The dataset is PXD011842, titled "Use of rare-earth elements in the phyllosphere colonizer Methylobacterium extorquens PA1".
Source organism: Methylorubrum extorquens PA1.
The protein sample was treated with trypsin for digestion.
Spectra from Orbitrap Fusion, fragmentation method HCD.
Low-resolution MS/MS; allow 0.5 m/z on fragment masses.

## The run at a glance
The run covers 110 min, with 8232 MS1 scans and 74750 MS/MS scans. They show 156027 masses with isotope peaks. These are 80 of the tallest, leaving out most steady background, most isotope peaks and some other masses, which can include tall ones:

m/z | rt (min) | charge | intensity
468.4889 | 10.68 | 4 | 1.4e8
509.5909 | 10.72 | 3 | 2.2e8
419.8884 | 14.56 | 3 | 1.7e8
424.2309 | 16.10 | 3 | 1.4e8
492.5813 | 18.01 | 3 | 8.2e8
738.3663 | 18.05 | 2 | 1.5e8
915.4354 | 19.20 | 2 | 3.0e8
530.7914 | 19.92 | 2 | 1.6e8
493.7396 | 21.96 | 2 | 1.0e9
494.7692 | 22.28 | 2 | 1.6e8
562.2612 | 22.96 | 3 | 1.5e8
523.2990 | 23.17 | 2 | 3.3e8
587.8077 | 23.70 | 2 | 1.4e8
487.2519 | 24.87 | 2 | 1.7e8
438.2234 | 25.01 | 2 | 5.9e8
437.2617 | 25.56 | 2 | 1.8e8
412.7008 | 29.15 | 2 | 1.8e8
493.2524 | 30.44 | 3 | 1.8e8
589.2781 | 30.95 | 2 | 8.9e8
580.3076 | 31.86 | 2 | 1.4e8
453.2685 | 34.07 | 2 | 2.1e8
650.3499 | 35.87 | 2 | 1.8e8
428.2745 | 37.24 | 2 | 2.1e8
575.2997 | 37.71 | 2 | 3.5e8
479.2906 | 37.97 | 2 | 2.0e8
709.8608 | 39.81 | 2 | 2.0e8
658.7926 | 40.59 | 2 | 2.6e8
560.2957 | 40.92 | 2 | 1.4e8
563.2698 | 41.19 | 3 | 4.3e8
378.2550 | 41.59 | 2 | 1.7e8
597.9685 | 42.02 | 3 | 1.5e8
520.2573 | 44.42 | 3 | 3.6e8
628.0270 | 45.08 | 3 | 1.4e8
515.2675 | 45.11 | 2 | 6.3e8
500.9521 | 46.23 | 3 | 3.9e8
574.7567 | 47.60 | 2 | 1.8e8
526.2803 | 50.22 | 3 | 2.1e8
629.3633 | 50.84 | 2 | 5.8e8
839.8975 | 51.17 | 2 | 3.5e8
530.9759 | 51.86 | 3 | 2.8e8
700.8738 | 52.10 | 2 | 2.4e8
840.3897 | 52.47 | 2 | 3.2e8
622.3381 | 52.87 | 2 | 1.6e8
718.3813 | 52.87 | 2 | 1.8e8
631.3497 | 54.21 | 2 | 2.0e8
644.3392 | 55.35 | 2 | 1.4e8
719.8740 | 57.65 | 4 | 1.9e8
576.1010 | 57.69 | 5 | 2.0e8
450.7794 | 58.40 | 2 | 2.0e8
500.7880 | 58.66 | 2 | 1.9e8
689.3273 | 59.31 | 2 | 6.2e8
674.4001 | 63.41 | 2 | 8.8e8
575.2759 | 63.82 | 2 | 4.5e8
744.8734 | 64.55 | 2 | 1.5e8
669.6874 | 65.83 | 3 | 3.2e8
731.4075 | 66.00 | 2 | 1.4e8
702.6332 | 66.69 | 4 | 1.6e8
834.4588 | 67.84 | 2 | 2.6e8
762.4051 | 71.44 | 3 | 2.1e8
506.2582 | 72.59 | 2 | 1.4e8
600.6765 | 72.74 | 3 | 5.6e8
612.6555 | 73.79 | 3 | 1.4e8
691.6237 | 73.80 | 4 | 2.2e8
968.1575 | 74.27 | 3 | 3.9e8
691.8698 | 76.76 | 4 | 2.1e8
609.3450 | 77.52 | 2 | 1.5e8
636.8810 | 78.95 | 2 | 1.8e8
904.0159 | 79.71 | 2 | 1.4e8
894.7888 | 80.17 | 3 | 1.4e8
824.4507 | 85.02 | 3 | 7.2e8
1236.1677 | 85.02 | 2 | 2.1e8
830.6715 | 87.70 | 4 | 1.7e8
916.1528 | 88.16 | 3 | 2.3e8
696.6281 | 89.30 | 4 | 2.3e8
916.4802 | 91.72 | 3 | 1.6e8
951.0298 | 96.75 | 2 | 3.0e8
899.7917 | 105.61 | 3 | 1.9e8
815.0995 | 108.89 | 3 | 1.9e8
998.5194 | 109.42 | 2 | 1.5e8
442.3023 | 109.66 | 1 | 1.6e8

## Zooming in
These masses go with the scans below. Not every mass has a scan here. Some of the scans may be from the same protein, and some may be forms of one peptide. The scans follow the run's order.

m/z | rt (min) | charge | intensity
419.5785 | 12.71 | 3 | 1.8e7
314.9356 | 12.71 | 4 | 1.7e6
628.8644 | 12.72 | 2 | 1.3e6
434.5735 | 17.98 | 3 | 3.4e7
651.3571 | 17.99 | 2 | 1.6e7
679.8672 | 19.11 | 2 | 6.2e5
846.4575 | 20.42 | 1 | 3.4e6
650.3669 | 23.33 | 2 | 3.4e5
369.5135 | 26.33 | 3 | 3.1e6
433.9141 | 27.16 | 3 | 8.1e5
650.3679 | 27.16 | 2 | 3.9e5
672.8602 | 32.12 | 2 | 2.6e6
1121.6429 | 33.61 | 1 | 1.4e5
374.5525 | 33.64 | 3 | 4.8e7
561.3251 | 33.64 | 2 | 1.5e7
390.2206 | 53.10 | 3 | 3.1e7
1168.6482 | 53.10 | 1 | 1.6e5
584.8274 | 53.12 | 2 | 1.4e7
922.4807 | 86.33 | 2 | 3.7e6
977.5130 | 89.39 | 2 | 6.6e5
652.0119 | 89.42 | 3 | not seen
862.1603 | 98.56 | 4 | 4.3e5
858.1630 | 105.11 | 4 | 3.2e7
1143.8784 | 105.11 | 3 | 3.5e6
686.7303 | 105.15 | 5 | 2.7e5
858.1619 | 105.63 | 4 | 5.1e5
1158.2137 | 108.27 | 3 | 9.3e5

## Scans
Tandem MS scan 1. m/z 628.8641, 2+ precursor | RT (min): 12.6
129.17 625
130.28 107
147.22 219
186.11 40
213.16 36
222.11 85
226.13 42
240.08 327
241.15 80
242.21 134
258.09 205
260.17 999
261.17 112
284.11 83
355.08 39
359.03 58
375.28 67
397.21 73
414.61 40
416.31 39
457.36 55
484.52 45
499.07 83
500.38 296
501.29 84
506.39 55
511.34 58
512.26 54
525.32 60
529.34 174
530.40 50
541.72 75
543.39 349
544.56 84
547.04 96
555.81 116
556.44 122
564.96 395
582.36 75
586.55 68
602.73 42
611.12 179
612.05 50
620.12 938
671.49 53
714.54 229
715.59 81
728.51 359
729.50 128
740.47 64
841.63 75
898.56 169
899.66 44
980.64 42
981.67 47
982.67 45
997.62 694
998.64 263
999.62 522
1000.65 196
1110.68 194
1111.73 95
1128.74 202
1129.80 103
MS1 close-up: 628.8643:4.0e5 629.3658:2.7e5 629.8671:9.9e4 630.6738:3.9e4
Possible sequences: {"KETGIGKPADLK": "99%"}
Source protein: Putative aliphatic sulfonates-binding protein (KEC54_01430, A0AAX3WFX3, Methylorubrum extorquens)
Fragment matches:
129.17: y1-H2O
147.22: y1
240.08: b2-H2O
242.21: y2-H2O
258.09: b2
260.17: y2
375.28: y3
416.31: b4
500.38: y10²⁺
511.34: b5-H2O
525.32: y5-H2O
529.34: b5
530.40: b5+i
543.39: y5
544.56: y5+i
555.81: b11²⁺ or y11-H2O²⁺
564.96: y11²⁺
620.12: precursor-H2O²⁺
671.49: y6
714.54: b7
715.59: b7+i
728.51: y7
729.50: y7+i
841.63: y8
898.56: y9
899.66: y9+i
980.64: b10-NH3
981.67: y10-H2O
997.62: b10
998.64: b10+i
999.62: y10
1000.65: y10+i
1110.68: b11
1111.73: b11+i
1128.74: y11
1129.80: y11+i

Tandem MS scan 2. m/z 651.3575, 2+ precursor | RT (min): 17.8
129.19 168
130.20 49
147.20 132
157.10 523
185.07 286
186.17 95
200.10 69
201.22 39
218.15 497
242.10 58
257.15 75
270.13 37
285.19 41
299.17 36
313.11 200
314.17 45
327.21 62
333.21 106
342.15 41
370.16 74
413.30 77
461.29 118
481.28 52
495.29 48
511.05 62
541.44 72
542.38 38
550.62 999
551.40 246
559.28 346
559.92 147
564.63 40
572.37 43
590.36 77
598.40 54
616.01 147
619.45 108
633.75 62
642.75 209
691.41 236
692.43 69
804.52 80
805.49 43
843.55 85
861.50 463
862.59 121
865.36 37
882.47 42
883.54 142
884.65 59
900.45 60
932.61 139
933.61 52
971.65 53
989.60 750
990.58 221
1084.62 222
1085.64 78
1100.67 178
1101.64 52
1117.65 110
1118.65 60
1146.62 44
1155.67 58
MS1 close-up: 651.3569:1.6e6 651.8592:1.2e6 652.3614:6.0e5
Possible sequences: {"ALQGAGLTEKDAK": "99%"}
Source protein: Putative aliphatic sulfonates-binding protein (KEC54_01430, A0AAX3WFX3, Methylorubrum extorquens)
Fragment matches:
129.19: y1-H2O
147.20: y1
157.10: a2
185.07: b2
200.10: y2-H2O
218.15: y2
285.19: a3
313.11: b3
333.21: y3
342.15: a4
370.16: b4
413.30: a5
461.29: y4
481.28: b6-NH3
495.29: y10²⁺
550.62: y11-H2O²⁺
559.28: y11²⁺
572.37: y5-H2O
590.36: y5
616.01: y12²⁺
691.41: y6
692.43: y6+i
804.52: y7
805.49: y7+i
843.55: y8-H2O
861.50: y8
862.59: y8+i
932.61: y9
933.61: y9+i
971.65: y10-H2O
989.60: y10
990.58: y10+i
1084.62: b11
1085.64: b11+i
1100.67: y11-NH3
1101.64: y11-NH3+i
1117.65: y11
1118.65: y11+i
1155.67: b12

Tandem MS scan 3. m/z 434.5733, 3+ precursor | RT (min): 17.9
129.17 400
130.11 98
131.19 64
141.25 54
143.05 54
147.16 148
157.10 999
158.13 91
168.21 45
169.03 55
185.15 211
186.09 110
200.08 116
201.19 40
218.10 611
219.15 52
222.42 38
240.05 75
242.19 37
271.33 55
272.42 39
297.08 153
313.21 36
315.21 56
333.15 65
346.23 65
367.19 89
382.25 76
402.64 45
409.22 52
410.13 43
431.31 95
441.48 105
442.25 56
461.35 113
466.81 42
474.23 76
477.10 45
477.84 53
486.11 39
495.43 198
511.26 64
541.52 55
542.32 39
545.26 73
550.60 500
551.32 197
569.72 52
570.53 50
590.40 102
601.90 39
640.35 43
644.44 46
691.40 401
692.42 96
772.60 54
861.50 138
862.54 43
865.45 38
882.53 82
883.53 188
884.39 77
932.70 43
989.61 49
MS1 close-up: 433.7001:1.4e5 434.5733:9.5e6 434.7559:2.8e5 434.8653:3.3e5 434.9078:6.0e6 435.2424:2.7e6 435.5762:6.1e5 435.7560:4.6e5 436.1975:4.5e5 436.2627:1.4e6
Same neutral mass as scan 2, at another charge and at about the same time. The peaks in common include that scan's y2, y3, y4, y5, y6, y8, y10 and y10²⁺.
Possible sequences: {"ALQGAGLTEKDAK": "99%"}
Source protein: Putative aliphatic sulfonates-binding protein (KEC54_01430, A0AAX3WFX3, Methylorubrum extorquens)
Fragment matches:
129.17: y1-H2O
147.16: y1
157.10: a2
185.15: b2
200.08: y2-H2O
218.10: y2
313.21: b3
315.21: y3-H2O
333.15: y3
346.23: y6²⁺
431.31: y8²⁺
461.35: y4
466.81: y9²⁺
495.43: y10²⁺
590.40: y5
691.40: y6
692.42: y6+i
861.50: y8
862.54: y8+i
989.61: y10

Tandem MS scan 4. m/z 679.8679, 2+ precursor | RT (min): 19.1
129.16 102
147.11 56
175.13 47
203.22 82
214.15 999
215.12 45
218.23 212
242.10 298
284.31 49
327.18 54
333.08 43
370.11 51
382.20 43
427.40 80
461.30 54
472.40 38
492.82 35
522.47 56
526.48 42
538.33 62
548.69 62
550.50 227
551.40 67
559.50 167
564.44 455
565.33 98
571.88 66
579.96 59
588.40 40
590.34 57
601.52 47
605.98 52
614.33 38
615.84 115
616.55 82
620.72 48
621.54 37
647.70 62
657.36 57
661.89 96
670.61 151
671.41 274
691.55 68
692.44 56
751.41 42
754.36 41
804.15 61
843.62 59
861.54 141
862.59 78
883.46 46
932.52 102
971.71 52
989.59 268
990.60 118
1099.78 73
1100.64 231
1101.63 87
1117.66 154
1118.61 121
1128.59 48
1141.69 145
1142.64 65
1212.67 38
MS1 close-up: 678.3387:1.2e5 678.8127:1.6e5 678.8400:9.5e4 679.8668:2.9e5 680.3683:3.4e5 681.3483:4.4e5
Relative to scan 2, the neutral mass is about 57.02 Da heavier. Recurring here: scan 2's y5, y6, y8, y9, y10, y11, y11²⁺ and y12²⁺. Moved by the same mass: that scan's b2 to 242.10, b4 to 427.40, b11 to 1141.69, b12 to 1212.67.
Possible sequences: {"[Carbamidomethyl]-ALQGAGLTEKDAK": "80%"}
Source protein: Putative aliphatic sulfonates-binding protein (KEC54_01430, A0AAX3WFX3, Methylorubrum extorquens), if the peptide is right
Fragment matches:
129.16: b1
147.11: y1
214.15: a2
218.23: y2
242.10: b2
427.40: b4
461.30: y4
538.33: b6-NH3
550.50: y11-H2O²⁺
559.50: y11²⁺
590.34: y5
615.84: y12²⁺
691.55: y6
751.41: b8-H2O
843.62: y8-H2O
861.54: y8
862.59: y8+i
932.52: y9
971.71: y10-H2O
989.59: y10
990.60: y10+i
1099.78: y11-H2O
1100.64: y11-NH3
1101.63: y11-NH3+i
1117.66: y11
1118.61: y11+i
1141.69: b11
1142.64: b11+i
1212.67: b12

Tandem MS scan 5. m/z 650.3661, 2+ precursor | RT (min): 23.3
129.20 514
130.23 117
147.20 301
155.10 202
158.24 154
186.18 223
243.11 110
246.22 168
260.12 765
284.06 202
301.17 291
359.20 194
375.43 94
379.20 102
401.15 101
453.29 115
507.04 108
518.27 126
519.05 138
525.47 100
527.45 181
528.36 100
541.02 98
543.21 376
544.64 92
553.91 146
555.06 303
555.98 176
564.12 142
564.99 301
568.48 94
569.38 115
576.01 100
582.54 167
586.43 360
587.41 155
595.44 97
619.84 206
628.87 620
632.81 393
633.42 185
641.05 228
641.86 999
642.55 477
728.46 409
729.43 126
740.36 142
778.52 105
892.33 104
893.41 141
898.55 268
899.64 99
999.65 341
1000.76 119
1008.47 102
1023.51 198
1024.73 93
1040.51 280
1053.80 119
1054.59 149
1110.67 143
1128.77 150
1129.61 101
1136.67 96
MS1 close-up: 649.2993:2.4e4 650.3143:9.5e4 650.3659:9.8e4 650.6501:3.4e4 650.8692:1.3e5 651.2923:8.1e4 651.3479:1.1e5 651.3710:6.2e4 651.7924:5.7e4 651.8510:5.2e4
Relative to scan 1, the neutral mass is about 43.00 Da heavier. Shared peaks include that scan's y2, y3, y5, y7, y9, y10, y11 and y11²⁺. Moved by the same mass: that scan's b2 to 301.17, b10 to 1040.51.
Possible sequences: {"[Carbamyl]-KETGIGKPADLK": "55%", "K[Carbamyl]ETGIGKPADLK": "30%"}
These differ only in where the modification sits.
Source protein: Putative aliphatic sulfonates-binding protein (KEC54_01430, A0AAX3WFX3, Methylorubrum extorquens)
Fragment matches, assuming the first:
129.20: y1-H2O
147.20: y1
243.11: y2-NH3
260.12: y2
284.06: b2-NH3
301.17: b2
375.43: y3
543.21: y5
564.99: y11²⁺
641.86: precursor-H2O²⁺
728.46: y7
729.43: y7+i
740.36: b7-NH3
898.55: y9
899.64: y9+i
999.65: y10
1000.76: y10+i
1023.51: b10-NH3
1040.51: b10
1110.67: y11-H2O
1128.77: y11
1129.61: y11+i
1136.67: b11-NH3

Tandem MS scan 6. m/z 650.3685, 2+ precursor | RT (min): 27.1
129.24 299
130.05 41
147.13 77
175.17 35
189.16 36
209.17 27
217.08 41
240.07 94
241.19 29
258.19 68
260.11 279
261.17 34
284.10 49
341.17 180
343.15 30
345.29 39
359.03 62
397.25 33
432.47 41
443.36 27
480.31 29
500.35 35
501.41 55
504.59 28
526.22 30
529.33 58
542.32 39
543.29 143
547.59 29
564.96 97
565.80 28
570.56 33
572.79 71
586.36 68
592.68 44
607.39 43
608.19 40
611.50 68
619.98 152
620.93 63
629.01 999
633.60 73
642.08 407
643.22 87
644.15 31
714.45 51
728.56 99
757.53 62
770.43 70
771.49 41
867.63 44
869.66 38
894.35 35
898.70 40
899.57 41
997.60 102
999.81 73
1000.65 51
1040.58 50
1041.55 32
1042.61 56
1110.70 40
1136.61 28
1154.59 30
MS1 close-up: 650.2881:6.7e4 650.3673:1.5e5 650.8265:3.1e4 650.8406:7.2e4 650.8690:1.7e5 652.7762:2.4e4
Against scan 1, this peptide measures about 43.01 Da heavier. Recurring here: scan 1's b2, b5, y1, y2 and y5. Shifted by that mass: scan 1's b7 to 757.53, b10 to 1040.58, y6 to 714.45, y10 to 1042.61.
Possible sequences: {"KETGIGK[Carbamyl]PADLK": "90%"}
Source protein: Putative aliphatic sulfonates-binding protein (KEC54_01430, A0AAX3WFX3, Methylorubrum extorquens)
Fragment matches:
129.24: y1-H2O
147.13: y1
240.07: b2-H2O
258.19: b2
260.11: y2
341.17: b3-H2O
501.41: a5
526.22: y5-NH3
529.33: b5
543.29: y5
586.36: b6
714.45: y6
757.53: b7
1040.58: b10
1041.55: b10+i
1042.61: y10
1136.61: b11-NH3
1154.59: y11-NH3

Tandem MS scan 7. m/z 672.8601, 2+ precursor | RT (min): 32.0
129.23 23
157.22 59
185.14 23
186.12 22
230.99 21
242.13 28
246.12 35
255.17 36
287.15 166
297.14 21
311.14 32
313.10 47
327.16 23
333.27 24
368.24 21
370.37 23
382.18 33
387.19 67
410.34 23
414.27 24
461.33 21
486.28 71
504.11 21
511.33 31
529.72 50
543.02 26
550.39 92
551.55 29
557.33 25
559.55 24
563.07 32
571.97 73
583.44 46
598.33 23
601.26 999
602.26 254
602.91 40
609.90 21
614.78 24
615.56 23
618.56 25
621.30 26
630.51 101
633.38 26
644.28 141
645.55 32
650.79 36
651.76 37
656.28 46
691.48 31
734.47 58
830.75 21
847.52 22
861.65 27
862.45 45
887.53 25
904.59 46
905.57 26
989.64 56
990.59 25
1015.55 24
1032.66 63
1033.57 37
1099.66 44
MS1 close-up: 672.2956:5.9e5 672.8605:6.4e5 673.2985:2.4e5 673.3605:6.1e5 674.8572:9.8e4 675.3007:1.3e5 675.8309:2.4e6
Possible sequences: {"ALQGAGLTEK[Carbamyl]DAK": "35%"}
Source protein: Putative aliphatic sulfonates-binding protein (KEC54_01430, A0AAX3WFX3, Methylorubrum extorquens), if the peptide is right
Fragment matches:
129.23: y1-H2O
157.22: a2
185.14: b2
333.27: y3
370.37: b4
486.28: y4-H2O
633.38: y5
734.47: y6
847.52: y7
887.53: y8-NH3
904.59: y8
905.57: y8+i
1015.55: y10-NH3
1032.66: y10
1033.57: y10+i

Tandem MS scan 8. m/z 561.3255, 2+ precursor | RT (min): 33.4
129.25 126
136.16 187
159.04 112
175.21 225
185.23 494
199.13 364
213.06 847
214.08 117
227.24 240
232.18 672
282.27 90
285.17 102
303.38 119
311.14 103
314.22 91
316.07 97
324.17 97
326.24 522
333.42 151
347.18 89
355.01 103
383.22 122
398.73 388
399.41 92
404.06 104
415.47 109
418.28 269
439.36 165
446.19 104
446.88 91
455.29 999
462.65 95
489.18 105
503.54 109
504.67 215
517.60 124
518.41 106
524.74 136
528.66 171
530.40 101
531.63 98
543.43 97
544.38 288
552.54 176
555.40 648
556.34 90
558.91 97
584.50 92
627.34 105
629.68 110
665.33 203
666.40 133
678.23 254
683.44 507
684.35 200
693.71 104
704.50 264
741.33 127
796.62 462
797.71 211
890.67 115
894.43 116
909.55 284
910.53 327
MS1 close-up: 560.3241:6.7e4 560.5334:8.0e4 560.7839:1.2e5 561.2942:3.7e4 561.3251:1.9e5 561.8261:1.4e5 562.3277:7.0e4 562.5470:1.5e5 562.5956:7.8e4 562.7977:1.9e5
Possible sequences: {"LVLLQHADGR": "99%"}
Source protein: Putative aliphatic sulfonates-binding protein (KEC54_01430, A0AAX3WFX3, Methylorubrum extorquens)
Fragment matches:
175.21: y1
185.23: a2
213.06: b2
232.18: y2
326.24: b3
347.18: y3
398.73: y7²⁺
418.28: y4
439.36: b4
455.29: y8²⁺
552.54: precursor-H2O²⁺
555.40: y5
556.34: y5+i
665.33: y6-H2O
683.44: y6
684.35: y6+i
704.50: b6
796.62: y7
797.71: y7+i
890.67: b8
909.55: y8

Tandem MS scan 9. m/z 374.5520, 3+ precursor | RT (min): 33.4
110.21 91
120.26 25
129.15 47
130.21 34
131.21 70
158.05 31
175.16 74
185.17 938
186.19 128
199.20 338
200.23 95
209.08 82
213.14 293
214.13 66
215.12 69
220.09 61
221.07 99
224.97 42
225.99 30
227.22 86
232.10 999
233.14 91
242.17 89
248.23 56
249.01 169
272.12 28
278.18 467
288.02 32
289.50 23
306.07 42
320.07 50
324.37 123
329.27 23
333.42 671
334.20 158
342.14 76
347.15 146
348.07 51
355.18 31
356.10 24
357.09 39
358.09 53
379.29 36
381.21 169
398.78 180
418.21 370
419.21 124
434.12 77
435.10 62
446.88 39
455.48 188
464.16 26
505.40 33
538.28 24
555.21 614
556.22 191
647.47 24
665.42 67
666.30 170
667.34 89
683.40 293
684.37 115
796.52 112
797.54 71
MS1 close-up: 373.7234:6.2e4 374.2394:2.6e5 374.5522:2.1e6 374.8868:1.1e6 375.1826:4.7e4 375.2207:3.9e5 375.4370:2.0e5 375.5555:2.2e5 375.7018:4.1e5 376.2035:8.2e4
The same neutral mass as scan 8, at another charge and at about the same time. Shared peaks include scan 8's y2, y3, y4, y5, y6, y7, y7²⁺ and y8²⁺.
Possible sequences: {"LVLLQHADGR": "99%"}
Source protein: Putative aliphatic sulfonates-binding protein (KEC54_01430, A0AAX3WFX3, Methylorubrum extorquens)
Fragment matches:
110.21: imm. H
158.05: y1-NH3
175.16: y1
185.17: a2
213.14: b2
215.12: y2-NH3
232.10: y2
278.18: y5²⁺
342.14: y6²⁺
347.15: y3
398.78: y7²⁺
418.21: y4
419.21: y4+i
455.48: y8²⁺
555.21: y5
556.22: y5+i
666.30: y6-NH3
667.34: y6-NH3+i
683.40: y6
684.37: y6+i
796.52: y7
797.54: y7+i

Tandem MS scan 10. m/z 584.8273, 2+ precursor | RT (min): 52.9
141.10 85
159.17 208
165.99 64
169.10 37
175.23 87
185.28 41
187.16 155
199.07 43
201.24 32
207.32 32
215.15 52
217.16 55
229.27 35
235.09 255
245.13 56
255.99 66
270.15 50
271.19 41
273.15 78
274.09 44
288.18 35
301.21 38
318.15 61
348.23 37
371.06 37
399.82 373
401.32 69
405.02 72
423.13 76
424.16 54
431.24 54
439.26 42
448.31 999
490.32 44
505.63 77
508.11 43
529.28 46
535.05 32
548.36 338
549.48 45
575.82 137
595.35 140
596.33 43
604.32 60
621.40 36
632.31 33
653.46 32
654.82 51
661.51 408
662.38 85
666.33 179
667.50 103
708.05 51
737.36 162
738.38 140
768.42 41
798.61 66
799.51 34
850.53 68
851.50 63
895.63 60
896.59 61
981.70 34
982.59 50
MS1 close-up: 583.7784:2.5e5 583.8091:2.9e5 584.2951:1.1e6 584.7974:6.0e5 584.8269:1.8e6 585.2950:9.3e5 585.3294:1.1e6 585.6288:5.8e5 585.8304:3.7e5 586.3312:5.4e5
Possible sequences: {"GTDPHIFLIR": "99%"}
Source protein: Putative aliphatic sulfonates-binding protein (KEC54_01430, A0AAX3WFX3, Methylorubrum extorquens)
Fragment matches:
141.10: b2-H2O
159.17: b2
175.23: y1
288.18: y2
399.82: y6²⁺
401.32: y3
448.31: y7²⁺
490.32: b5-H2O
548.36: y4
549.48: y4+i
575.82: precursor-H2O²⁺
621.40: b6
661.51: y5
662.38: y5+i
768.42: b7
798.61: y6
799.51: y6+i
895.63: y7

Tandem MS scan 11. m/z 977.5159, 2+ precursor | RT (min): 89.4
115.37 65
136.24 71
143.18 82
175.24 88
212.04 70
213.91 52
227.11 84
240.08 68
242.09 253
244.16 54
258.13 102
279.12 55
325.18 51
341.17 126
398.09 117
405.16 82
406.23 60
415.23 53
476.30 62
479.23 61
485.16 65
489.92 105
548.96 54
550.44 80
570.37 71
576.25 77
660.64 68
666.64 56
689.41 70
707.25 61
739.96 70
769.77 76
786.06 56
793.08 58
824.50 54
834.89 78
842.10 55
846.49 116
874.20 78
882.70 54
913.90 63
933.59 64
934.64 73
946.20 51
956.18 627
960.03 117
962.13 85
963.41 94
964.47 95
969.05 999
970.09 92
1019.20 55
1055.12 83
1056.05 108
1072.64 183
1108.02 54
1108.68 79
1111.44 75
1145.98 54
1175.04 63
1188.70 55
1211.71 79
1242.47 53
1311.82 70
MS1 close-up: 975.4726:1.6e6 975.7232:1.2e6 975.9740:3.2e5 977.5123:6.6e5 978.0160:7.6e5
Possible sequences: {"[Carbamyl]-VVYAYSRPEWTALVTR": "85%"}
Source protein: Putative aliphatic sulfonates-binding protein (KEC54_01430, A0AAX3WFX3, Methylorubrum extorquens)
Fragment matches:
136.24: imm. Y
143.18: b1
175.24: y1
242.09: b2
258.13: y2-H2O
405.16: b3
476.30: b4
660.64: y6
739.96: y12²⁺
846.49: y7
882.70: b7
1072.64: y9
1108.68: b9
1211.71: y10-NH3

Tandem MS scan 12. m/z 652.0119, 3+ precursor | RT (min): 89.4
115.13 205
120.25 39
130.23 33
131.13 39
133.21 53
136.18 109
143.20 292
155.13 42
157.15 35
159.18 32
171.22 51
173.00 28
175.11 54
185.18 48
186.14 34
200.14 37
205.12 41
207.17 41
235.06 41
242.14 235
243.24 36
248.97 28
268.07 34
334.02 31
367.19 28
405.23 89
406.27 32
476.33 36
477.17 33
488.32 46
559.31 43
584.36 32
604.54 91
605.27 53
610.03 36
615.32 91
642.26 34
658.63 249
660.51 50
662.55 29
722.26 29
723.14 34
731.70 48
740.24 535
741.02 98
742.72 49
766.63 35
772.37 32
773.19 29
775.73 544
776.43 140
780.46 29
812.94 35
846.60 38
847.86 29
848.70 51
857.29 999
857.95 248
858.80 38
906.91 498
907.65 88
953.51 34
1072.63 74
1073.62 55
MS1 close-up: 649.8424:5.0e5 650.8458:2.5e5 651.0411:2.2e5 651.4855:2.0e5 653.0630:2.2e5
Same neutral mass as scan 11, in a different charge state and at about the same time. Recurring here: scan 11's b2, b3, b4, y1, y6, y7, y9 and y12²⁺.
Possible sequences: {"[Carbamyl]-VVYAYSRPEWTALVTR": "90%"}
Source protein: Putative aliphatic sulfonates-binding protein (KEC54_01430, A0AAX3WFX3, Methylorubrum extorquens)
Fragment matches:
115.13: a1
136.18: imm. Y
143.20: b1
157.15: y1-H2O
159.18: imm. W
175.11: y1
242.14: b2
405.23: b3
406.27: b3+i
476.33: b4
559.31: y5
615.32: y10²⁺
658.63: y11²⁺
660.51: y6
740.24: y12²⁺
775.73: y13²⁺
846.60: y7
857.29: y14²⁺
906.91: y15²⁺
1072.63: y9
1073.62: y9+i

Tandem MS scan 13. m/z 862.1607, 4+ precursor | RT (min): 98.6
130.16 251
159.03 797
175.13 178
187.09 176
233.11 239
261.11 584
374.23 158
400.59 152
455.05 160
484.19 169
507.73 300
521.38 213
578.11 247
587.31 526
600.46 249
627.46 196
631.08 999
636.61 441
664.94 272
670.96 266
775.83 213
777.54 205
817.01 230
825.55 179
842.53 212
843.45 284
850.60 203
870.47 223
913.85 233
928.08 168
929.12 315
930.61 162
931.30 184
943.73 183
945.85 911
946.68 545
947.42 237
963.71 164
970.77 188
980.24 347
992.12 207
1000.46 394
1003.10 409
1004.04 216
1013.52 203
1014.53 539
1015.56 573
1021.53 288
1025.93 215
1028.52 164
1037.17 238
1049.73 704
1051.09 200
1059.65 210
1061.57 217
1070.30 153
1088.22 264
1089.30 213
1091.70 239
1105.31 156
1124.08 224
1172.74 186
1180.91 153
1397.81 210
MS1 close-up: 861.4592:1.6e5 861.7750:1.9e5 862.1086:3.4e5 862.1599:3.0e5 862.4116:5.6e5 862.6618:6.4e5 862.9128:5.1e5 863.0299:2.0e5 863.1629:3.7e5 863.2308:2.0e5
Possible sequences: {"TALDRGDVDAWAGLDPMM[Oxidation]AAAEIESGDVLFHR": "55%", "TALDRGDVDAWAGLDPM[Oxidation]MAAAEIESGDVLFHR": "45%"}
These differ only in where the modification sits.
Source protein: Putative aliphatic sulfonates-binding protein (KEC54_01430, A0AAX3WFX3, Methylorubrum extorquens)
Fragment matches, assuming the first:
159.03: imm. W
175.13: y1
507.73: b10²⁺
587.31: y10²⁺
631.08: y17³⁺
636.61: b12²⁺
664.94: b13²⁺
843.45: y7
930.61: y8
945.85: y17²⁺
1003.10: y18²⁺
1014.53: b10
1028.52: b20-H2O²⁺
1059.65: y9 or y19²⁺
1088.22: y20²⁺
1172.74: y10

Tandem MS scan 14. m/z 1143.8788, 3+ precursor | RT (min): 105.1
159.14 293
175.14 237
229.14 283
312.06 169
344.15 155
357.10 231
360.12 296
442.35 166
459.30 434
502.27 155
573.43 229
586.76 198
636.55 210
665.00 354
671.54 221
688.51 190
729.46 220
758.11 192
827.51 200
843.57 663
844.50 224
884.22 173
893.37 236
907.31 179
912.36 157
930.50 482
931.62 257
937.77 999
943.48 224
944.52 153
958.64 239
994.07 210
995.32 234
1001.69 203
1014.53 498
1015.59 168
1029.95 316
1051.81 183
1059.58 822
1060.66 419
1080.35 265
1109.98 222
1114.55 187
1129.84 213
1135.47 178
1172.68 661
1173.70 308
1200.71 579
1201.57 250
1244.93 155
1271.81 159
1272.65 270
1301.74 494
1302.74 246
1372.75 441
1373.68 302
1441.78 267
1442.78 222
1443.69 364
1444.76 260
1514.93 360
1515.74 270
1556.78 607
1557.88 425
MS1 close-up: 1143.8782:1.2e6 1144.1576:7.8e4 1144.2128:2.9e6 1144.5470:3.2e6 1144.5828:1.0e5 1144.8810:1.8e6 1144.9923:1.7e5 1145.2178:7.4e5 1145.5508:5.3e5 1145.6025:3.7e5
Possible sequences: {"TALDRGDVDAWAGLDPMMAAAEIESGDVLFHR": "99%"}
Source protein: Putative aliphatic sulfonates-binding protein (KEC54_01430, A0AAX3WFX3, Methylorubrum extorquens)
Fragment matches:
159.14: imm. W
175.14: y1
442.35: y3-NH3
459.30: y3
636.55: b12²⁺
665.00: b13²⁺
671.54: y5
729.46: b7
758.11: y14²⁺
827.51: b16²⁺
843.57: y7
844.50: y7+i
884.22: b17-H2O²⁺
893.37: b17²⁺
930.50: y8
931.62: y8+i
937.77: y17²⁺
943.48: b9
944.52: b9+i
958.64: b18²⁺ or y27³⁺
994.07: b19²⁺
995.32: y18²⁺
1014.53: b10
1015.59: b10+i
1029.95: b20²⁺
1051.81: y19²⁺
1059.58: y9
1060.66: y9+i
1080.35: y20²⁺
1129.84: b22²⁺
1172.68: y10
1173.70: y10+i
1200.71: b11
1201.57: b11+i
1271.81: b12
1301.74: y11
1302.74: y11+i
1372.75: y12
1373.68: y12+i
1441.78: b14
1442.78: b14+i
1443.69: y13
1444.76: y13+i
1514.93: y14
1515.74: y14+i
1556.78: b15
1557.88: b15+i

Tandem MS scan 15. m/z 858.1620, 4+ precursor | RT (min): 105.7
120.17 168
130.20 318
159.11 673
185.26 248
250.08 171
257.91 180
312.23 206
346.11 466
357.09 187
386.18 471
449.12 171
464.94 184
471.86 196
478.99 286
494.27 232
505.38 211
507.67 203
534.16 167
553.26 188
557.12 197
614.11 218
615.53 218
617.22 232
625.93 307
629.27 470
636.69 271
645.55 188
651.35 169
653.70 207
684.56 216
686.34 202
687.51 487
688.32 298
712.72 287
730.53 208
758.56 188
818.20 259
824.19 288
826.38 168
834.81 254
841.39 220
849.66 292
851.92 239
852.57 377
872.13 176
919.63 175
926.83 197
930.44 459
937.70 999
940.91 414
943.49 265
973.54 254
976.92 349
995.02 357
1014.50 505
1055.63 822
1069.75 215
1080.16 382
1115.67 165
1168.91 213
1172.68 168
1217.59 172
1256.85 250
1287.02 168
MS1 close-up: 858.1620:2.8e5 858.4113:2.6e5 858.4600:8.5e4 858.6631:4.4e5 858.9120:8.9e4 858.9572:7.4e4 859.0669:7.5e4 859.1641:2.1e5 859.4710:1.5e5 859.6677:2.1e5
Same neutral mass as scan 14, at another charge. The peaks in common include that scan's b9, b10, y8, y10, y17²⁺, y18²⁺ and y20²⁺.
Possible sequences: {"TALDRGDVDAWAGLDPMMAAAEIESGDVLFHR": "90%"}
Source protein: Putative aliphatic sulfonates-binding protein (KEC54_01430, A0AAX3WFX3, Methylorubrum extorquens)
Fragment matches:
120.17: imm. F
159.11: imm. W
312.23: y2
507.67: b10²⁺
557.12: b5
651.35: y11²⁺
826.38: y7-NH3
930.44: y8
937.70: y17²⁺
943.49: b9
995.02: y18²⁺
1014.50: b10
1080.16: y20²⁺
1115.67: y21²⁺
1172.68: y10

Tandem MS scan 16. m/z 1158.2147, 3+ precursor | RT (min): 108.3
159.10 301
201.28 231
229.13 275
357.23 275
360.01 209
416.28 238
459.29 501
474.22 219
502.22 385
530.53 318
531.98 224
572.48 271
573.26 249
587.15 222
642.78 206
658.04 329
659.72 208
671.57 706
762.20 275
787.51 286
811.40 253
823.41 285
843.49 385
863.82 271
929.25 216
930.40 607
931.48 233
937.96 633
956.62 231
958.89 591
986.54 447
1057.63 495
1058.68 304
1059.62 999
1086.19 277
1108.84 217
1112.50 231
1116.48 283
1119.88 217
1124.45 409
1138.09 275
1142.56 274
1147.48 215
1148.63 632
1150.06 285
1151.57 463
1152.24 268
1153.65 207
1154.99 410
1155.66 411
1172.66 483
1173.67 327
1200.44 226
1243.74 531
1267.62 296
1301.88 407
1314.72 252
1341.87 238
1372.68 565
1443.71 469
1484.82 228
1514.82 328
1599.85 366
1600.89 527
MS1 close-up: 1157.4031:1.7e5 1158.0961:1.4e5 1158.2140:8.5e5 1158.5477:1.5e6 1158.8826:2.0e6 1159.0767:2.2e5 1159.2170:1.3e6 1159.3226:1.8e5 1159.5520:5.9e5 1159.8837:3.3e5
Possible sequences: no confident match

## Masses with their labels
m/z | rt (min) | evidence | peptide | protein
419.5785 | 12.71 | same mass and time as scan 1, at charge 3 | KETGIGKPADLK | Putative aliphatic sulfonates-binding protein (A0AAX3WFX3)
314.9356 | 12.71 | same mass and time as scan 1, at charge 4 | KETGIGKPADLK | Putative aliphatic sulfonates-binding protein (A0AAX3WFX3)
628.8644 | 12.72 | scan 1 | KETGIGKPADLK | Putative aliphatic sulfonates-binding protein (A0AAX3WFX3)
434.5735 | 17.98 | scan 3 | ALQGAGLTEKDAK | Putative aliphatic sulfonates-binding protein (A0AAX3WFX3)
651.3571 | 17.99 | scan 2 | ALQGAGLTEKDAK | Putative aliphatic sulfonates-binding protein (A0AAX3WFX3)
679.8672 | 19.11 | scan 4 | [Carbamidomethyl]-ALQGAGLTEKDAK (uncertain) | Putative aliphatic sulfonates-binding protein (A0AAX3WFX3), if the peptide is right
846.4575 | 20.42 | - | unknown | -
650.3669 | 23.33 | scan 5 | [Carbamyl]-KETGIGKPADLK (site uncertain) | Putative aliphatic sulfonates-binding protein (A0AAX3WFX3)
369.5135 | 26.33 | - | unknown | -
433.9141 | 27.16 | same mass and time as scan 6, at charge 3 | KETGIGK[Carbamyl]PADLK | Putative aliphatic sulfonates-binding protein (A0AAX3WFX3)
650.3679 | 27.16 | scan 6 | KETGIGK[Carbamyl]PADLK | Putative aliphatic sulfonates-binding protein (A0AAX3WFX3)
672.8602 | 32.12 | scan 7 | ALQGAGLTEK[Carbamyl]DAK (only a guess) | Putative aliphatic sulfonates-binding protein (A0AAX3WFX3), if the peptide is right
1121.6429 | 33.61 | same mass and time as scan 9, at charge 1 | LVLLQHADGR | Putative aliphatic sulfonates-binding protein (A0AAX3WFX3)
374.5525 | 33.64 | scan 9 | LVLLQHADGR | Putative aliphatic sulfonates-binding protein (A0AAX3WFX3)
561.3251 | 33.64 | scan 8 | LVLLQHADGR | Putative aliphatic sulfonates-binding protein (A0AAX3WFX3)
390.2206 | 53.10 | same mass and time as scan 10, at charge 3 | GTDPHIFLIR | Putative aliphatic sulfonates-binding protein (A0AAX3WFX3)
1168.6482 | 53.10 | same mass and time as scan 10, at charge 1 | GTDPHIFLIR | Putative aliphatic sulfonates-binding protein (A0AAX3WFX3)
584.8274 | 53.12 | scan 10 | GTDPHIFLIR | Putative aliphatic sulfonates-binding protein (A0AAX3WFX3)
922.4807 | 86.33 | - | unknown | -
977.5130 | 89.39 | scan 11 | [Carbamyl]-VVYAYSRPEWTALVTR | Putative aliphatic sulfonates-binding protein (A0AAX3WFX3)
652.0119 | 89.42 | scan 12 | [Carbamyl]-VVYAYSRPEWTALVTR | Putative aliphatic sulfonates-binding protein (A0AAX3WFX3)
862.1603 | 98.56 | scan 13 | TALDRGDVDAWAGLDPMM[Oxidation]AAAEIESGDVLFHR (site uncertain) | Putative aliphatic sulfonates-binding protein (A0AAX3WFX3)
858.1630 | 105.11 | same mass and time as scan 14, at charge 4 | TALDRGDVDAWAGLDPMMAAAEIESGDVLFHR | Putative aliphatic sulfonates-binding protein (A0AAX3WFX3)
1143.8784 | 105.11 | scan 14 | TALDRGDVDAWAGLDPMMAAAEIESGDVLFHR | Putative aliphatic sulfonates-binding protein (A0AAX3WFX3)
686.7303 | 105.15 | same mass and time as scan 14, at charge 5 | TALDRGDVDAWAGLDPMMAAAEIESGDVLFHR | Putative aliphatic sulfonates-binding protein (A0AAX3WFX3)
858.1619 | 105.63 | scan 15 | TALDRGDVDAWAGLDPMMAAAEIESGDVLFHR | Putative aliphatic sulfonates-binding protein (A0AAX3WFX3)
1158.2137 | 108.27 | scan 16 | unknown | -

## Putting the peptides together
- Scans 1, 2, 3, 5, 6, 8, 9, 10, 11, 12, 13, 14 and 15: 6 peptides of Putative aliphatic sulfonates-binding protein (KEC54_01430, A0AAX3WFX3, Methylorubrum extorquens). These scans cover residues 105-132 and 141-205 of its 324 residues. Scans 4 and 7 may belong here too.